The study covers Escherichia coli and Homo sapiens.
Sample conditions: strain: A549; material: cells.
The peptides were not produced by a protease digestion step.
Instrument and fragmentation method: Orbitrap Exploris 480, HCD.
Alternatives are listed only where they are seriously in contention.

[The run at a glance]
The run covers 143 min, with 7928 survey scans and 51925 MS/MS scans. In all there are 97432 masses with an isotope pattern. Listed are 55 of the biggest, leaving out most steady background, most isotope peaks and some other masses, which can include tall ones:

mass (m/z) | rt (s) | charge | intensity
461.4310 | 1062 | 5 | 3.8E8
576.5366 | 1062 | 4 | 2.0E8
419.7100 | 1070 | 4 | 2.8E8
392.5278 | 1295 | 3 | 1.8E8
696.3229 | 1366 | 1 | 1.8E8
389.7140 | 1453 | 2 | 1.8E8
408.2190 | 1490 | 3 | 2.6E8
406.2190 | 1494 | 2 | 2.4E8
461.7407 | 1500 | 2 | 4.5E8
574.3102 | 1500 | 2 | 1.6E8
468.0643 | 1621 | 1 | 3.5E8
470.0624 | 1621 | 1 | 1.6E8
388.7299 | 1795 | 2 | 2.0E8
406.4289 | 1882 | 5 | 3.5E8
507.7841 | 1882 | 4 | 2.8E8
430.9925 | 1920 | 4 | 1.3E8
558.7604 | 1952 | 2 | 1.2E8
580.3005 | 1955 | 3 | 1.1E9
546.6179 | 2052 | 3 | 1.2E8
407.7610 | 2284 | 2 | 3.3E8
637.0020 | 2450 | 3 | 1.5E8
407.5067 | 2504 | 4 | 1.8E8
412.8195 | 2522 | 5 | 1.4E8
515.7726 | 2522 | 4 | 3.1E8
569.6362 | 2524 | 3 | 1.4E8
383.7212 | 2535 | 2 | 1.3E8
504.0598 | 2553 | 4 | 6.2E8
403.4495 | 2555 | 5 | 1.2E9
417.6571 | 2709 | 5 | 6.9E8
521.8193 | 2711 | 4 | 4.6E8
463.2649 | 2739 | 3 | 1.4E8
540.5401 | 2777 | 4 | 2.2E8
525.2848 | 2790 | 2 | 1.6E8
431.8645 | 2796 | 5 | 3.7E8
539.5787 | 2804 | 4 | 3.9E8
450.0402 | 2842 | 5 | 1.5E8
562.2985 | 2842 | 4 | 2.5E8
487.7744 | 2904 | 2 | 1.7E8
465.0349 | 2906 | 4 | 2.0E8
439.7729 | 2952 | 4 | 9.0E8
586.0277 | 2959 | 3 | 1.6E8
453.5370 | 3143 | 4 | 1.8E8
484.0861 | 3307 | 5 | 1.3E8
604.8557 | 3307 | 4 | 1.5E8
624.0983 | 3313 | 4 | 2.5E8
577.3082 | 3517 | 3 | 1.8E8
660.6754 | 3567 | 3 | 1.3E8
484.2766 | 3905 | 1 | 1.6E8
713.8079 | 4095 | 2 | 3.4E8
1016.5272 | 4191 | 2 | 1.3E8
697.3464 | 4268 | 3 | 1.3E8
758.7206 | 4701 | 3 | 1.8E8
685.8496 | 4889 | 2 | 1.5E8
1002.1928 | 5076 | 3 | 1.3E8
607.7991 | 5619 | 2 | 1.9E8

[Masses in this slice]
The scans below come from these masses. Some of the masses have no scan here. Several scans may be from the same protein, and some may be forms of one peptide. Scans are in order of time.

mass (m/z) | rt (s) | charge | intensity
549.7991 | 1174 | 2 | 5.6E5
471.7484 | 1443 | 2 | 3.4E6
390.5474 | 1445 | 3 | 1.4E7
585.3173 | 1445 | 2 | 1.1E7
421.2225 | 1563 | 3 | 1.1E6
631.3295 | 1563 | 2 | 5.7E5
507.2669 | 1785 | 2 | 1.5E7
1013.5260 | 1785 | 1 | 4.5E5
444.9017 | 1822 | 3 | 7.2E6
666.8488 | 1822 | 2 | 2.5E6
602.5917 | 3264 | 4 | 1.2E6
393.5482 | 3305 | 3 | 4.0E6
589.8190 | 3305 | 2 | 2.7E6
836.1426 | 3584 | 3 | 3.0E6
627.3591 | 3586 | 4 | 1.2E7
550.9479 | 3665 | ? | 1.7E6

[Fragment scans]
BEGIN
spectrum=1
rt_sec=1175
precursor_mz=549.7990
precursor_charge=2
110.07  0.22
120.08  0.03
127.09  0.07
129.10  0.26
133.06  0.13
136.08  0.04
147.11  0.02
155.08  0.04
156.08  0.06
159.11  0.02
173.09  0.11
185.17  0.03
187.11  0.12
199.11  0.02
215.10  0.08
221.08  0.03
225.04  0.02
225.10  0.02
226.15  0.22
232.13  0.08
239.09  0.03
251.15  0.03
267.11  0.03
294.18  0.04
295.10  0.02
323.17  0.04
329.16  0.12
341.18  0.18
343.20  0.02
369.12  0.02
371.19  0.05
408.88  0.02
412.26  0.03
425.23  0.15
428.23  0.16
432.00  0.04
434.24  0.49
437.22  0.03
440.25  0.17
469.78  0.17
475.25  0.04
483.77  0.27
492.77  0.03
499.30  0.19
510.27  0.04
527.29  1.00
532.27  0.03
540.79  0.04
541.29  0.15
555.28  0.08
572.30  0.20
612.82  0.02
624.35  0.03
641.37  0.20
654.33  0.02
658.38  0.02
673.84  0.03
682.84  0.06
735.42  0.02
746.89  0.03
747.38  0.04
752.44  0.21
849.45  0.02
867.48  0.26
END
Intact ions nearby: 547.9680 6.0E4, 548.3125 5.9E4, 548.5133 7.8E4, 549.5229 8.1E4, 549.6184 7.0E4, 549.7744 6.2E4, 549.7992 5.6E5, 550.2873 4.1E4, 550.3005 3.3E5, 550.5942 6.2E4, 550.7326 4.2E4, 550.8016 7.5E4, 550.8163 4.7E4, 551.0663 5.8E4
Sequence: RGDVVPKDVN
Match confidence: 0.99
From: Tubulin alpha-1B chain (TUBA1B, P68363) (or a close relative)
Matched peaks: [(133.06, "y1"), (215.10, "y2-NH3"), (226.15, "internal PK"), (232.13, "y2"), (329.16, "b3"), (341.18, "internal PKD"), (343.20, "internal KDV"), (371.19, "internal GDVV"), (425.23, "b8-H2O^2"), (428.23, "b4"), (434.24, "b8^2"), (440.25, "internal VPKD"), (475.25, "y4"), (483.77, "b9^2"), (499.30, "a5"), (510.27, "b5-NH3"), (527.29, "b5"), (540.79, "precursor-H2O^2"), (541.29, "precursor-NH3^2"), (555.28, "y5-NH3"), (572.30, "y5"), (624.35, "b6"), (735.42, "b7-NH3"), (752.44, "b7")]

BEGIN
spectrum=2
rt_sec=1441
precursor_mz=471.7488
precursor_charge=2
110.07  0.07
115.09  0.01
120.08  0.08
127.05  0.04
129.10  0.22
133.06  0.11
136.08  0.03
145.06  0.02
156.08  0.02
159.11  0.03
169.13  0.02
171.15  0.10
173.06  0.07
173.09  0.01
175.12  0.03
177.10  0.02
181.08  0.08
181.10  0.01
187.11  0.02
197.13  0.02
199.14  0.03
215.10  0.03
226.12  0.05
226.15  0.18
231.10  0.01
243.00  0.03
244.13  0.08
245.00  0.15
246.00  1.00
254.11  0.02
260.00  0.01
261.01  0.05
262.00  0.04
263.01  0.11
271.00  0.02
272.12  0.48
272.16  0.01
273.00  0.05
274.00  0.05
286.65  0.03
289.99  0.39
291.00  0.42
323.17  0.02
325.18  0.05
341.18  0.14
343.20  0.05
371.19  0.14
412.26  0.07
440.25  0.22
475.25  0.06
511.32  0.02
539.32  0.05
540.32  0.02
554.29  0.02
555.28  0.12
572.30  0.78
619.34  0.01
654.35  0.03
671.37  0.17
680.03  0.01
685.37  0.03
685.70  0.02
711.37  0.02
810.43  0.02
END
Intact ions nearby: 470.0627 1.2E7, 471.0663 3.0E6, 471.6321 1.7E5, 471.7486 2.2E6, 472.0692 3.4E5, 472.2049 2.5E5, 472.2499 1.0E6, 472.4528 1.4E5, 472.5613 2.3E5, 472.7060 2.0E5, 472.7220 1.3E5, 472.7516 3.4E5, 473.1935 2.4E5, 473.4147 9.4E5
Relative to scan 1, the neutral mass is about 156.10 Da lighter. Shared peaks include scan 1's y1, y4 and y5. Shifted by that mass: scan 1's b3 to 173.06 (b2 here), b4 to 272.12 (b3 here), b5 to 371.19 (b4 here).
Sequence: GDVVPKDVN
Match confidence: 0.99
From: Tubulin alpha-1B chain (TUBA1B, P68363) (or a close relative)
Matched peaks: [(133.06, "y1"), (145.06, "a2"), (173.06, "b2"), (215.10, "y2-NH3"), (244.13, "a3"), (254.11, "b3-H2O"), (272.12, "b3"), (286.65, "y5^2"), (341.18, "internal PKD"), (343.20, "a4"), (371.19, "b4"), (440.25, "internal VPKD"), (475.25, "y4"), (554.29, "y5-H2O"), (555.28, "y5-NH3"), (572.30, "y5"), (654.35, "y6-NH3"), (671.37, "y6"), (711.37, "b7"), (810.43, "b8")]

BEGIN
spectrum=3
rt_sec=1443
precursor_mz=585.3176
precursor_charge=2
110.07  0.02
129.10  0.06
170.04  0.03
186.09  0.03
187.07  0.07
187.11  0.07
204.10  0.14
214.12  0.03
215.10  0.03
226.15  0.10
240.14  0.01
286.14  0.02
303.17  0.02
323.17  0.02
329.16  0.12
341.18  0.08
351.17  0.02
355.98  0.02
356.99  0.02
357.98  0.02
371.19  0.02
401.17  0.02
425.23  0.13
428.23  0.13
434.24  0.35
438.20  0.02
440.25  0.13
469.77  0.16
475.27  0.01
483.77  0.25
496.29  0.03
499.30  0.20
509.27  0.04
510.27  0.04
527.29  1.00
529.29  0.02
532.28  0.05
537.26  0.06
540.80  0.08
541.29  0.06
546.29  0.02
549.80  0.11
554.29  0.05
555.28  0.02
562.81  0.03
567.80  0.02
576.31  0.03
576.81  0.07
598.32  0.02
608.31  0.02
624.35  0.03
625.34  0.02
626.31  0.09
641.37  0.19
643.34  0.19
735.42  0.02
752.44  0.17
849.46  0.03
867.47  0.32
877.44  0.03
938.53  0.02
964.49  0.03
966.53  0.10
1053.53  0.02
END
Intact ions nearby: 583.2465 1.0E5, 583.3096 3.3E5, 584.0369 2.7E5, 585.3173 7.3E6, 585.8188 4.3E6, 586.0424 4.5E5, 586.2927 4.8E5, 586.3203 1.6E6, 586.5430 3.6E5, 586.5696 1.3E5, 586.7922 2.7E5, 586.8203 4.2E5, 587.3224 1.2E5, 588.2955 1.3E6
Relative to scan 1, this peptide measures about 71.04 Da heavier. Shared peaks include scan 1's b3, b4, b5, b7, b8^2 and b9^2. Shifted by that mass: that scan's y1 to 204.10 (y2 here), y2 to 303.17 (y3 here), y4 to 546.29 (y5 here), y5 to 643.34 (y6 here).
Sequence: RGDVVPKDVNA
Match confidence: 0.99
From: Tubulin alpha-1B chain (TUBA1B, P68363) (or a close relative)
Matched peaks: [(186.09, "y2-H2O"), (187.07, "y2-NH3"), (187.11, "internal DV-CO"), (204.10, "y2"), (214.12, "internal VN"), (215.10, "internal DV"), (226.15, "internal PK"), (286.14, "y3-NH3"), (303.17, "y3"), (329.16, "b3"), (341.18, "internal PKD"), (371.19, "internal GDVV"), (401.17, "y4-NH3"), (425.23, "b8-H2O^2"), (428.23, "b4"), (434.24, "b8^2"), (440.25, "internal VPKD"), (483.77, "b9^2"), (499.30, "a5"), (527.29, "b5"), (532.28, "b10-NH3^2"), (540.80, "b10^2"), (546.29, "y5"), (554.29, "internal PKDVN"), (576.31, "precursor-H2O^2"), (576.81, "precursor-NH3^2"), (626.31, "y6-NH3"), (643.34, "y6"), (735.42, "b7-NH3"), (752.44, "b7"), (849.46, "b8-H2O"), (867.47, "b8"), (966.53, "b9")]

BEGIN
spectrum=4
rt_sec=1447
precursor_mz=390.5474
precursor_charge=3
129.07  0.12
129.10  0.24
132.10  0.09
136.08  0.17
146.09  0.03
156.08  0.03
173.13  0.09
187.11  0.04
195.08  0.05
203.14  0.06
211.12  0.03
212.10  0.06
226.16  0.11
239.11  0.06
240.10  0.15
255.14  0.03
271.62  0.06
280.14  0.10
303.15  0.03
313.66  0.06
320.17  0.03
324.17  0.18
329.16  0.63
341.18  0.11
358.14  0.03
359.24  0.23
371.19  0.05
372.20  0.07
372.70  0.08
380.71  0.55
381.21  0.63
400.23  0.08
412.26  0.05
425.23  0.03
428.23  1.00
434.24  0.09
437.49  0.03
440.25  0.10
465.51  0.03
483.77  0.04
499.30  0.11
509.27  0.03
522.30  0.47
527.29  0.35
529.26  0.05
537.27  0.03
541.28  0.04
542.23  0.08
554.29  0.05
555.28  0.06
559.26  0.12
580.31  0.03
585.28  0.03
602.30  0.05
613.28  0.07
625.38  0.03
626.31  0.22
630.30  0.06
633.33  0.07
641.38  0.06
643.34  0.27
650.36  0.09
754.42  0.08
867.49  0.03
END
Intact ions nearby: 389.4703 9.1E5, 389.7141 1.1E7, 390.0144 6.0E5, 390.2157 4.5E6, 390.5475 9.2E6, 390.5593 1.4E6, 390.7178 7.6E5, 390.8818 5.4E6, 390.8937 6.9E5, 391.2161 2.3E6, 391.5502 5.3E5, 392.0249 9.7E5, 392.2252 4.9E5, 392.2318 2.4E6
Same neutral mass as scan 3, in a different charge state and at about the same time. Shared peaks include scan 3's b3, b4, b5, b8^2, b9^2 and y6.
Sequence: RGDVVPKDVNA
Match confidence: 0.99
From: Tubulin alpha-1B chain (TUBA1B, P68363) (or a close relative)
Matched peaks: [(156.08, "b3-H2O^2"), (313.66, "y6-NH3^2"), (329.16, "b3"), (341.18, "internal PKD"), (371.19, "internal GDVV"), (425.23, "b8-H2O^2"), (428.23, "b4"), (434.24, "b8^2"), (440.25, "internal VPKD"), (483.77, "b9^2"), (499.30, "a5"), (527.29, "b5"), (529.26, "y5-NH3"), (554.29, "internal PKDVN"), (626.31, "y6-NH3"), (643.34, "y6")]

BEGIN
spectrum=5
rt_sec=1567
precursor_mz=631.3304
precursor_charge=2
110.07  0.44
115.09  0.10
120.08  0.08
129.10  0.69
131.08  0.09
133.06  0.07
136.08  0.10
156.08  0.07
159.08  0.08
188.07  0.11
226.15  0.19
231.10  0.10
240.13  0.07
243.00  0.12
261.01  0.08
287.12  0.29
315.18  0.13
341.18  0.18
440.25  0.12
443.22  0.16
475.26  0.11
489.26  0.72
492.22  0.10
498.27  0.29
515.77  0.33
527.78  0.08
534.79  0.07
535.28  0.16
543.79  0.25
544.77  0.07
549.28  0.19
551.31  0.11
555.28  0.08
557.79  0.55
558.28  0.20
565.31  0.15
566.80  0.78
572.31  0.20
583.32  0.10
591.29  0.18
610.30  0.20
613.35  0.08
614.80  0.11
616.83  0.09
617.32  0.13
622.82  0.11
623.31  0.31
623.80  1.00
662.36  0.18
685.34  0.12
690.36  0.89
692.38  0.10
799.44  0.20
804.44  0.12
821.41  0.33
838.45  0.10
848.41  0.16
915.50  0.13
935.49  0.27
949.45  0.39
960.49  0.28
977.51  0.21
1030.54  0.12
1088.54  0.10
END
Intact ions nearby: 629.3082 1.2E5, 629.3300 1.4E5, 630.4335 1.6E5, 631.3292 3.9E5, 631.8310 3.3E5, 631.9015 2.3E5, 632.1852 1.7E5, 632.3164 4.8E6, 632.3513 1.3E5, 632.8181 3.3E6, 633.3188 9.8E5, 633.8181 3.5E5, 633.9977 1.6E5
Compared with scan 1, the neutral mass is about 163.06 Da heavier. The peaks in common include scan 1's y1 and y5. Shifted by that mass, divided by the ion's charge: that scan's b3 to 492.22 (b4 here), b4 to 591.29 (b5 here), b5 to 690.36 (b6 here), b7 to 915.50 (b8 here), b8^2 to 515.77 (b9^2 here).
Sequence: YRGDVVPKDVN
Match confidence: 0.99
From: Tubulin alpha-1B chain (TUBA1B, P68363) (or a close relative)
Matched peaks: [(133.06, "y1"), (136.08, "immonium Y"), (492.22, "b4"), (515.77, "b9^2"), (555.28, "y5-NH3"), (565.31, "b10^2"), (572.31, "y5"), (591.29, "b5"), (622.82, "precursor-NH3^2"), (662.36, "a6"), (690.36, "b6"), (915.50, "b8"), (1030.54, "b9")]
Probably mixed in: SARTYLERHM [z=2] - b2 159.08, y2 287.12, b3 315.18, y3 443.22, y5 685.34, b6 692.38, b7 821.41, y6 848.41, y7 949.45, b8 977.51

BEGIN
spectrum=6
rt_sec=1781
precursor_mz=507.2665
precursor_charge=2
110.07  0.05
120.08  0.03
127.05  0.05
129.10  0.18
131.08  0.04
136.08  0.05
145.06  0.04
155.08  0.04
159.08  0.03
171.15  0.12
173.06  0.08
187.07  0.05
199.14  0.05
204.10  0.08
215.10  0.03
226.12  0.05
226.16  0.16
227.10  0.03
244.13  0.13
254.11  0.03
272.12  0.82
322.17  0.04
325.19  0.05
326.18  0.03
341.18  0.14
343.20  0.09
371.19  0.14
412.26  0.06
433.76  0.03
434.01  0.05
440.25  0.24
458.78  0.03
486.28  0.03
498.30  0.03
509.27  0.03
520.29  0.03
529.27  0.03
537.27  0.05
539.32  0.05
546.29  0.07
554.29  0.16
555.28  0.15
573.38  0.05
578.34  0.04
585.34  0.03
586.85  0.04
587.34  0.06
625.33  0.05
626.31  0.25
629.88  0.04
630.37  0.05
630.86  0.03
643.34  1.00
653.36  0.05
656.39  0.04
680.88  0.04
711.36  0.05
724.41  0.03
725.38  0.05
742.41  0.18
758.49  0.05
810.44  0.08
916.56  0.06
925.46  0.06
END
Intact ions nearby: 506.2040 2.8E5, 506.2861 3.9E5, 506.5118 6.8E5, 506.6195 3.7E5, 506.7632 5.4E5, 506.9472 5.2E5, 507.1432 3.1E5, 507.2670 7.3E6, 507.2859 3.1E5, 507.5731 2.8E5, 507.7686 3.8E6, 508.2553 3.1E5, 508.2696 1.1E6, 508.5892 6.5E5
Relative to scan 2, this peptide measures about 71.04 Da heavier. The peaks in common include that scan's b2, b3, b4, b7 and b8. Shifted by that mass, divided by the ion's charge: that scan's y1 to 204.10 (y2 here), y4 to 546.29 (y5 here), y5 to 643.34 (y6 here), y5^2 to 322.17 (y6^2 here), y6 to 742.41 (y7 here).
Sequence: GDVVPKDVNA
Match confidence: 0.99
From: Tubulin alpha-1B chain (TUBA1B, P68363) (or a close relative)
Matched peaks: [(145.06, "a2"), (171.15, "internal VV-CO"), (173.06, "b2"), (187.07, "y2-NH3"), (199.14, "internal VV"), (204.10, "y2"), (215.10, "internal DV"), (226.16, "internal PK"), (244.13, "a3"), (254.11, "b3-H2O"), (272.12, "b3"), (322.17, "y6^2"), (341.18, "internal PKD"), (343.20, "a4"), (371.19, "b4"), (440.25, "internal VPKD"), (529.27, "y5-NH3"), (546.29, "y5"), (554.29, "internal PKDVN"), (625.33, "y6-H2O"), (626.31, "y6-NH3"), (643.34, "y6"), (711.36, "b7"), (725.38, "y7-NH3"), (742.41, "y7"), (810.44, "b8")]

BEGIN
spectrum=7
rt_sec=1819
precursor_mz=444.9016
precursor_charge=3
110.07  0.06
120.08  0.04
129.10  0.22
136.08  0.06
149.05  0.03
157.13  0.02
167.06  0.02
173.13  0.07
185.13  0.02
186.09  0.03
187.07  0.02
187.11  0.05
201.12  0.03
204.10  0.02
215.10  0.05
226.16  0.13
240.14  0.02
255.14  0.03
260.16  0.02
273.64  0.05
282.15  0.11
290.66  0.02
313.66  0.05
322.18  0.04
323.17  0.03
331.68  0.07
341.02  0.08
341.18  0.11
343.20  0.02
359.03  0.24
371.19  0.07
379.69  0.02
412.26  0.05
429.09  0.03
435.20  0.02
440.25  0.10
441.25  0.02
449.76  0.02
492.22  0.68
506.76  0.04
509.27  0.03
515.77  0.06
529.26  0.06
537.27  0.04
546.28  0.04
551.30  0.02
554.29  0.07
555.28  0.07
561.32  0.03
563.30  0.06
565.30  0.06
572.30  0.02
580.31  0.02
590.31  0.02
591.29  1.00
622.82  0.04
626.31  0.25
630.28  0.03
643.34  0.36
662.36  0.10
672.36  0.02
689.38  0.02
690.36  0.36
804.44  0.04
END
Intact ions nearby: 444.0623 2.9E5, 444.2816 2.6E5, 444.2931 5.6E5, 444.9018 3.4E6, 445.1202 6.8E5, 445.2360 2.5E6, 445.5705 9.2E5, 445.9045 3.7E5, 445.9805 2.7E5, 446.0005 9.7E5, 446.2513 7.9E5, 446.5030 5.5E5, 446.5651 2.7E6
Relative to scan 5, the neutral mass is about 71.04 Da heavier. Shared peaks include scan 5's b4, b5, b6, b9^2 and b10^2. Moved by the same mass: scan 5's y1 to 204.10 (y2 here), y5 to 643.34 (y6 here).
Sequence: YRGDVVPKDVNA
Match confidence: 0.99
From: Tubulin alpha-1B chain (TUBA1B, P68363) (or a close relative)
Matched peaks: [(136.08, "immonium Y"), (186.09, "y2-H2O"), (187.07, "y2-NH3"), (187.11, "internal DV-CO"), (204.10, "y2"), (215.10, "internal DV"), (226.16, "internal PK"), (313.66, "y6-NH3^2"), (322.18, "y6^2"), (341.18, "internal PKD"), (343.20, "internal KDV"), (371.19, "internal GDVV"), (440.25, "internal VPKD"), (492.22, "b4"), (506.76, "b9-H2O^2"), (515.77, "b9^2"), (529.26, "y5-NH3"), (554.29, "internal PKDVN"), (563.30, "a5"), (565.30, "b10^2"), (591.29, "b5"), (626.31, "y6-NH3"), (643.34, "y6"), (662.36, "a6"), (690.36, "b6")]

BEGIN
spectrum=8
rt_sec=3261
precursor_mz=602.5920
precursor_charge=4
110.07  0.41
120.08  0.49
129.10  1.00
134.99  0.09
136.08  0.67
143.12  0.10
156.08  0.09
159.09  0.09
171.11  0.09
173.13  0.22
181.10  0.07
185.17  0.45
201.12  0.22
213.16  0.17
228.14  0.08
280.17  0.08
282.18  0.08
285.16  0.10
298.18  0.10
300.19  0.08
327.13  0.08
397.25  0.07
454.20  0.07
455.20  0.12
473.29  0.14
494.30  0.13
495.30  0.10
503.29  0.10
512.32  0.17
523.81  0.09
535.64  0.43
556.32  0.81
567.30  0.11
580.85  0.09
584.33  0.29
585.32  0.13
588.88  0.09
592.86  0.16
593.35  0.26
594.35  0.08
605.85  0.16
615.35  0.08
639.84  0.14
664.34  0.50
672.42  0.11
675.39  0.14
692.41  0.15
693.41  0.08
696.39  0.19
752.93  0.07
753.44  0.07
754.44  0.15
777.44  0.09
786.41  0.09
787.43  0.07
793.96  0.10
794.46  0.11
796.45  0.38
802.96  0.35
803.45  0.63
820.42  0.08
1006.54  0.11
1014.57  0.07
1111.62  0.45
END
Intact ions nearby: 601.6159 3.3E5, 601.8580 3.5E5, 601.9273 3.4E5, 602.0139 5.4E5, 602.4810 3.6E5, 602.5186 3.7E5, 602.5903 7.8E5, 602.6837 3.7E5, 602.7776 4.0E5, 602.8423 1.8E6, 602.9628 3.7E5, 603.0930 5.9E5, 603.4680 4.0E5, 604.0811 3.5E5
Sequence: KVGINYQPPTVVPGGDLAKVQRA
Match confidence: 0.90
From: Tubulin alpha-1B chain (TUBA1B, P68363) (or a close relative)
Matched peaks: [(136.08, "immonium Y"), (280.17, "internal PTV-H2O"), (282.18, "internal TVV-H2O"), (285.16, "internal GIN"), (298.18, "internal PTV"), (300.19, "internal TVV"), (327.13, "internal PGGD"), (397.25, "internal PTVV"), (473.29, "y4"), (494.30, "internal PPTVV"), (495.30, "b5-NH3"), (503.29, "y15^3"), (512.32, "b5"), (535.64, "y16^3"), (556.32, "y11^2"), (605.85, "y12^2"), (672.42, "y6"), (675.39, "b6"), (754.44, "y15^2"), (793.96, "y16-H2O^2"), (794.46, "y16-NH3^2"), (802.96, "y16^2"), (803.45, "b7"), (1014.57, "y10"), (1111.62, "y11")]

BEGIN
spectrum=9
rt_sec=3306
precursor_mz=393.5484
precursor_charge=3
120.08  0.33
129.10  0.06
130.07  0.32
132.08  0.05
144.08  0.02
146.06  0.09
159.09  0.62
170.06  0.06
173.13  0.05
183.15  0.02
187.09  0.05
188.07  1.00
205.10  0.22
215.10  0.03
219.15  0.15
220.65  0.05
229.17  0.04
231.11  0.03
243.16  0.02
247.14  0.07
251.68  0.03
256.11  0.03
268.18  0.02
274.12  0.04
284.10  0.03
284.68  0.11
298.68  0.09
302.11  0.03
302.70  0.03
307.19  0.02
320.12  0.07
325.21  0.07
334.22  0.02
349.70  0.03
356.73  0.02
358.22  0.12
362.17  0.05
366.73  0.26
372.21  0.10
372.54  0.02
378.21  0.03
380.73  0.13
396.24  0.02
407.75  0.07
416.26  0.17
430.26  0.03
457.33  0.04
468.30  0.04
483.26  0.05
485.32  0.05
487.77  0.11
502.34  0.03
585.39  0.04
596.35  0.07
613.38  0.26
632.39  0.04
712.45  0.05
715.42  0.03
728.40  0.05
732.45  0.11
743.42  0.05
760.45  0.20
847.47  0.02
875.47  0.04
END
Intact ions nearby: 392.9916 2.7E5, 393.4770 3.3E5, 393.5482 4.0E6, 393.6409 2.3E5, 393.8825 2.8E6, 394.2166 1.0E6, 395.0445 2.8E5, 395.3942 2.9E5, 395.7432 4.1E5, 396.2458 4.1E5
Sequence: KRSIQFVDW
Match confidence: 0.99
From: Tubulin alpha-1B chain (TUBA1B, P68363) (or a close relative)
Matched peaks: [(120.08, "immonium F"), (159.09, "immonium W"), (187.09, "y1-H2O"), (205.10, "y1"), (243.16, "b4^2"), (268.18, "b2-NH3"), (298.68, "b5-NH3^2"), (302.11, "y2-H2O"), (307.19, "b5^2"), (320.12, "y2"), (362.17, "internal FVD"), (372.21, "b6-NH3^2"), (380.73, "b6^2"), (430.26, "b7^2"), (457.33, "a4"), (468.30, "b4-NH3"), (485.32, "b4"), (487.77, "b8^2"), (596.35, "b5-NH3"), (613.38, "b5"), (732.45, "a6"), (743.42, "b6-NH3"), (760.45, "b6")]

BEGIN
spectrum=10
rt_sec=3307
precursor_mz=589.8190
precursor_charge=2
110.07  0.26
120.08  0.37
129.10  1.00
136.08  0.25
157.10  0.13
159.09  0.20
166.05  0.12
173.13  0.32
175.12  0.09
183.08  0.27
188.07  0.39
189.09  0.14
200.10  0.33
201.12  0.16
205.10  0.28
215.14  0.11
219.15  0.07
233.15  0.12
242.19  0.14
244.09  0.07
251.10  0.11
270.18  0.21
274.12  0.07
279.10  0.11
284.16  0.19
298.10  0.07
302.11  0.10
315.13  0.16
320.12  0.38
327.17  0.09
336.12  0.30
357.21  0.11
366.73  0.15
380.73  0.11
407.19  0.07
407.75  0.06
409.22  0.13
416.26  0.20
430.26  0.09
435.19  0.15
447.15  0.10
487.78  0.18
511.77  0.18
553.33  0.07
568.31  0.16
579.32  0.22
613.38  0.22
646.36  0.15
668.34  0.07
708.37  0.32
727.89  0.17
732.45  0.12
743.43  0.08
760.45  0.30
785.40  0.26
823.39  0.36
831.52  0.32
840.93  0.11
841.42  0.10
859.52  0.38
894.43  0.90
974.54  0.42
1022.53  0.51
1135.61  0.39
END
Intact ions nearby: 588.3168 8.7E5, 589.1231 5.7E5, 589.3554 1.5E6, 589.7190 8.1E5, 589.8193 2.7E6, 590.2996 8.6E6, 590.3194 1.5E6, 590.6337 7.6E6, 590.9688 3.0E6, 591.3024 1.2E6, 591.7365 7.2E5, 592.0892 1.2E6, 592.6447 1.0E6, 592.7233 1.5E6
Same neutral mass as scan 9, in a different charge state and at about the same time. Shared peaks include that scan's b5, b6, b6^2, b7^2, b8^2, y1 and y2.
Sequence: KRSIQFVDW
Match confidence: 0.99
From: Tubulin alpha-1B chain (TUBA1B, P68363) (or a close relative)
Matched peaks: [(120.08, "immonium F"), (159.09, "immonium W"), (205.10, "y1"), (302.11, "y2-H2O"), (320.12, "y2"), (380.73, "b6^2"), (430.26, "b7^2"), (487.78, "b8^2"), (613.38, "b5"), (732.45, "a6"), (743.43, "b6-NH3"), (760.45, "b6"), (831.52, "a7"), (859.52, "b7"), (894.43, "y7"), (974.54, "b8")]

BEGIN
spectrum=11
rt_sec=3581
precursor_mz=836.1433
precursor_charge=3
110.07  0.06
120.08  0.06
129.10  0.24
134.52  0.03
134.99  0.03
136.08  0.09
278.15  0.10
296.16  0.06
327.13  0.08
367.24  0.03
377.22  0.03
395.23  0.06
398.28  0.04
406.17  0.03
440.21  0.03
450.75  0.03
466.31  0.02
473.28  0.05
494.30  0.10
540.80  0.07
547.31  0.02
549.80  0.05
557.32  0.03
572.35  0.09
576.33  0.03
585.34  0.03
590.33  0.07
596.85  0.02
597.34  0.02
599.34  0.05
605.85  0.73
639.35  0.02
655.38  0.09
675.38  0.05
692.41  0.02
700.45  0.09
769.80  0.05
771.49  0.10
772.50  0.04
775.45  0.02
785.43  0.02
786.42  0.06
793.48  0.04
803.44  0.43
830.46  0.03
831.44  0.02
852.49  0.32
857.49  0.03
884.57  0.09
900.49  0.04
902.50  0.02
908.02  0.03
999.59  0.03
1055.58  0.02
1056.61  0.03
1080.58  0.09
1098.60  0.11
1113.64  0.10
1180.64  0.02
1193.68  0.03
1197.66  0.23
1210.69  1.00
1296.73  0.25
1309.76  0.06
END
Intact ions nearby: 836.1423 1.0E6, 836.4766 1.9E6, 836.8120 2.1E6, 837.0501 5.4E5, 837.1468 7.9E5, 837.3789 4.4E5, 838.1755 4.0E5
Against scan 8, the neutral mass is about 99.07 Da heavier. Shared peaks include scan 8's b6 and b7. Shifted by that mass, divided by the ion's charge: that scan's y4 to 572.35 (y5 here), y6 to 771.49 (y7 here), y10 to 1113.64 (y11 here), y11 to 1210.69 (y12 here), y11^2 to 605.85 (y12^2 here).
Sequence: KVGINYQPPTVVPGGDLAKVQRAV
Match confidence: 0.99
From: Tubulin alpha-1B chain (TUBA1B, P68363) (or a close relative)
Matched peaks: [(136.08, "immonium Y"), (278.15, "internal PPT-H2O"), (296.16, "internal PPT"), (327.13, "internal PGGD"), (395.23, "internal PPTV"), (398.28, "b4"), (406.17, "internal NYQ"), (440.21, "internal PGGDL"), (450.75, "b8^2"), (473.28, "y4"), (494.30, "internal PPTVV"), (540.80, "b10-H2O^2"), (549.80, "b10^2"), (557.32, "y11^2"), (572.35, "y5"), (590.33, "b11-H2O^2"), (596.85, "y12-H2O^2"), (597.34, "y12-NH3^2"), (599.34, "b11^2"), (605.85, "y12^2"), (655.38, "y13^2"), (675.38, "b6"), (700.45, "y6"), (771.49, "y7"), (775.45, "a7"), (785.43, "b7-H2O"), (786.42, "b7-NH3"), (803.44, "b7"), (852.49, "y17^2"), (884.57, "y8"), (900.49, "b8"), (908.02, "y18-NH3^2"), (999.59, "y9"), (1056.61, "y10"), (1080.58, "b10-H2O"), (1098.60, "b10"), (1113.64, "y11"), (1180.64, "b11-NH3"), (1193.68, "y12-NH3"), (1197.66, "b11"), (1210.69, "y12"), (1296.73, "b12"), (1309.76, "y13")]

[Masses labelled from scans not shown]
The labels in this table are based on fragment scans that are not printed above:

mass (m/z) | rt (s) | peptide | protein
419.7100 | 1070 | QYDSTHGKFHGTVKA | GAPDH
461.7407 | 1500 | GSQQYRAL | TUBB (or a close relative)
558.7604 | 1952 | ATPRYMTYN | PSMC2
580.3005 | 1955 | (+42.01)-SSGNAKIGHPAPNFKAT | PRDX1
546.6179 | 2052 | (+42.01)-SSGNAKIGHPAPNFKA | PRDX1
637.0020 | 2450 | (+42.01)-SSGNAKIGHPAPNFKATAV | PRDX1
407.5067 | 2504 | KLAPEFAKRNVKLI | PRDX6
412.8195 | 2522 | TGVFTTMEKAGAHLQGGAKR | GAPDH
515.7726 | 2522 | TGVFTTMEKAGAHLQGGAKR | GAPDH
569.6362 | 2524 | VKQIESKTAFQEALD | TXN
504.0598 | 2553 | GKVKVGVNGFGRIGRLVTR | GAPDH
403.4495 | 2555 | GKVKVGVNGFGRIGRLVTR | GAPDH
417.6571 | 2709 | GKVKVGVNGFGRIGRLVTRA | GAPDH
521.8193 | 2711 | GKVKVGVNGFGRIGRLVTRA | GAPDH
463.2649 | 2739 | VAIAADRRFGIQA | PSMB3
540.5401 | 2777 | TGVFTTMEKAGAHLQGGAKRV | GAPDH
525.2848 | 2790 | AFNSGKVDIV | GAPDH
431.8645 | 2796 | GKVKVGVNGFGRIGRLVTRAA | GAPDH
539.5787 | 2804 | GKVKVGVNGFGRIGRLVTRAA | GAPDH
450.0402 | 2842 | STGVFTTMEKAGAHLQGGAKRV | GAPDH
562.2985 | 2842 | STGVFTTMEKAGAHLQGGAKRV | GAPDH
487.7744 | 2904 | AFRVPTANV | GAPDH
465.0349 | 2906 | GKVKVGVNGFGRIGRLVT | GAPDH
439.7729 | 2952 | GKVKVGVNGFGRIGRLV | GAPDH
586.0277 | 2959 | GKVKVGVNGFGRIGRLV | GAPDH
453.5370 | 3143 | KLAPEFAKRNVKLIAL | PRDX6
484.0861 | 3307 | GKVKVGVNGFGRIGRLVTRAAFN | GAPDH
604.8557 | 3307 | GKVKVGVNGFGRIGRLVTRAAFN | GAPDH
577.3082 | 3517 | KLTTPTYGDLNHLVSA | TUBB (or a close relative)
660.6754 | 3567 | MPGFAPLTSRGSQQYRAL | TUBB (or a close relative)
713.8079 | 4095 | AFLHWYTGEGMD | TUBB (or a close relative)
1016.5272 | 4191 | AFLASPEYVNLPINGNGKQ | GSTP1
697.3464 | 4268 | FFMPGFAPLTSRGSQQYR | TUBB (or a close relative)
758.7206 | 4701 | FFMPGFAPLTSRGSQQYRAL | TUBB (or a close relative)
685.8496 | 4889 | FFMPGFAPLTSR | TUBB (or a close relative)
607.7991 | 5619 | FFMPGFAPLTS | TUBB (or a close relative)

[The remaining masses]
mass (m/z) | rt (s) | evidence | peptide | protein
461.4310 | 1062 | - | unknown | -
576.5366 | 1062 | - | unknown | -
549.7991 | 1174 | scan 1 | RGDVVPKDVN | TUBA1B (or a close relative)
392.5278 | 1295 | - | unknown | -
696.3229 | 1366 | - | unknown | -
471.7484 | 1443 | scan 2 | GDVVPKDVN | TUBA1B (or a close relative)
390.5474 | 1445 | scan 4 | RGDVVPKDVNA | TUBA1B (or a close relative)
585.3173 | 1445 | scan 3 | RGDVVPKDVNA | TUBA1B (or a close relative)
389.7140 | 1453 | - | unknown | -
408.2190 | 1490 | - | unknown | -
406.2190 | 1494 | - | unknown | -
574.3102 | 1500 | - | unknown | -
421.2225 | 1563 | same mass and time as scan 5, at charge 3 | YRGDVVPKDVN | TUBA1B (or a close relative)
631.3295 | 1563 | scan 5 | YRGDVVPKDVN | TUBA1B (or a close relative)
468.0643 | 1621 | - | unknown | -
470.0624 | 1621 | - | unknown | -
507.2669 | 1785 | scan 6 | GDVVPKDVNA | TUBA1B (or a close relative)
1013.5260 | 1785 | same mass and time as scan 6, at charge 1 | GDVVPKDVNA | TUBA1B (or a close relative)
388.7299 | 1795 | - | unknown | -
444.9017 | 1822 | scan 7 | YRGDVVPKDVNA | TUBA1B (or a close relative)
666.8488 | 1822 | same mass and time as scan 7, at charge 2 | YRGDVVPKDVNA | TUBA1B (or a close relative)
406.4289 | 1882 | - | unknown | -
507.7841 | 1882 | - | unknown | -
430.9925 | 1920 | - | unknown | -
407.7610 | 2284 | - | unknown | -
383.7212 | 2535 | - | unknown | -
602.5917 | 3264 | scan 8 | KVGINYQPPTVVPGGDLAKVQRA | TUBA1B (or a close relative)
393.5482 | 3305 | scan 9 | KRSIQFVDW | TUBA1B (or a close relative)
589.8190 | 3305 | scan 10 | KRSIQFVDW | TUBA1B (or a close relative)
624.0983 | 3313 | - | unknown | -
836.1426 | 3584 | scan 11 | KVGINYQPPTVVPGGDLAKVQRAV | TUBA1B (or a close relative)
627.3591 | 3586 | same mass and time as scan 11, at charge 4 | KVGINYQPPTVVPGGDLAKVQRAV | TUBA1B (or a close relative)
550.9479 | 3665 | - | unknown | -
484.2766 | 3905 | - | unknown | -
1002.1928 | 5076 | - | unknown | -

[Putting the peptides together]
- Scans 1, 2, 3, 4, 5, 6, 7, 8, 9, 10 and 11: 9 peptides of Tubulin alpha-1B chain (TUBA1B, P68363). These scans cover residues 319-330, 338-346 and 352-375 of its 451 residues. Each could also come from a close relative.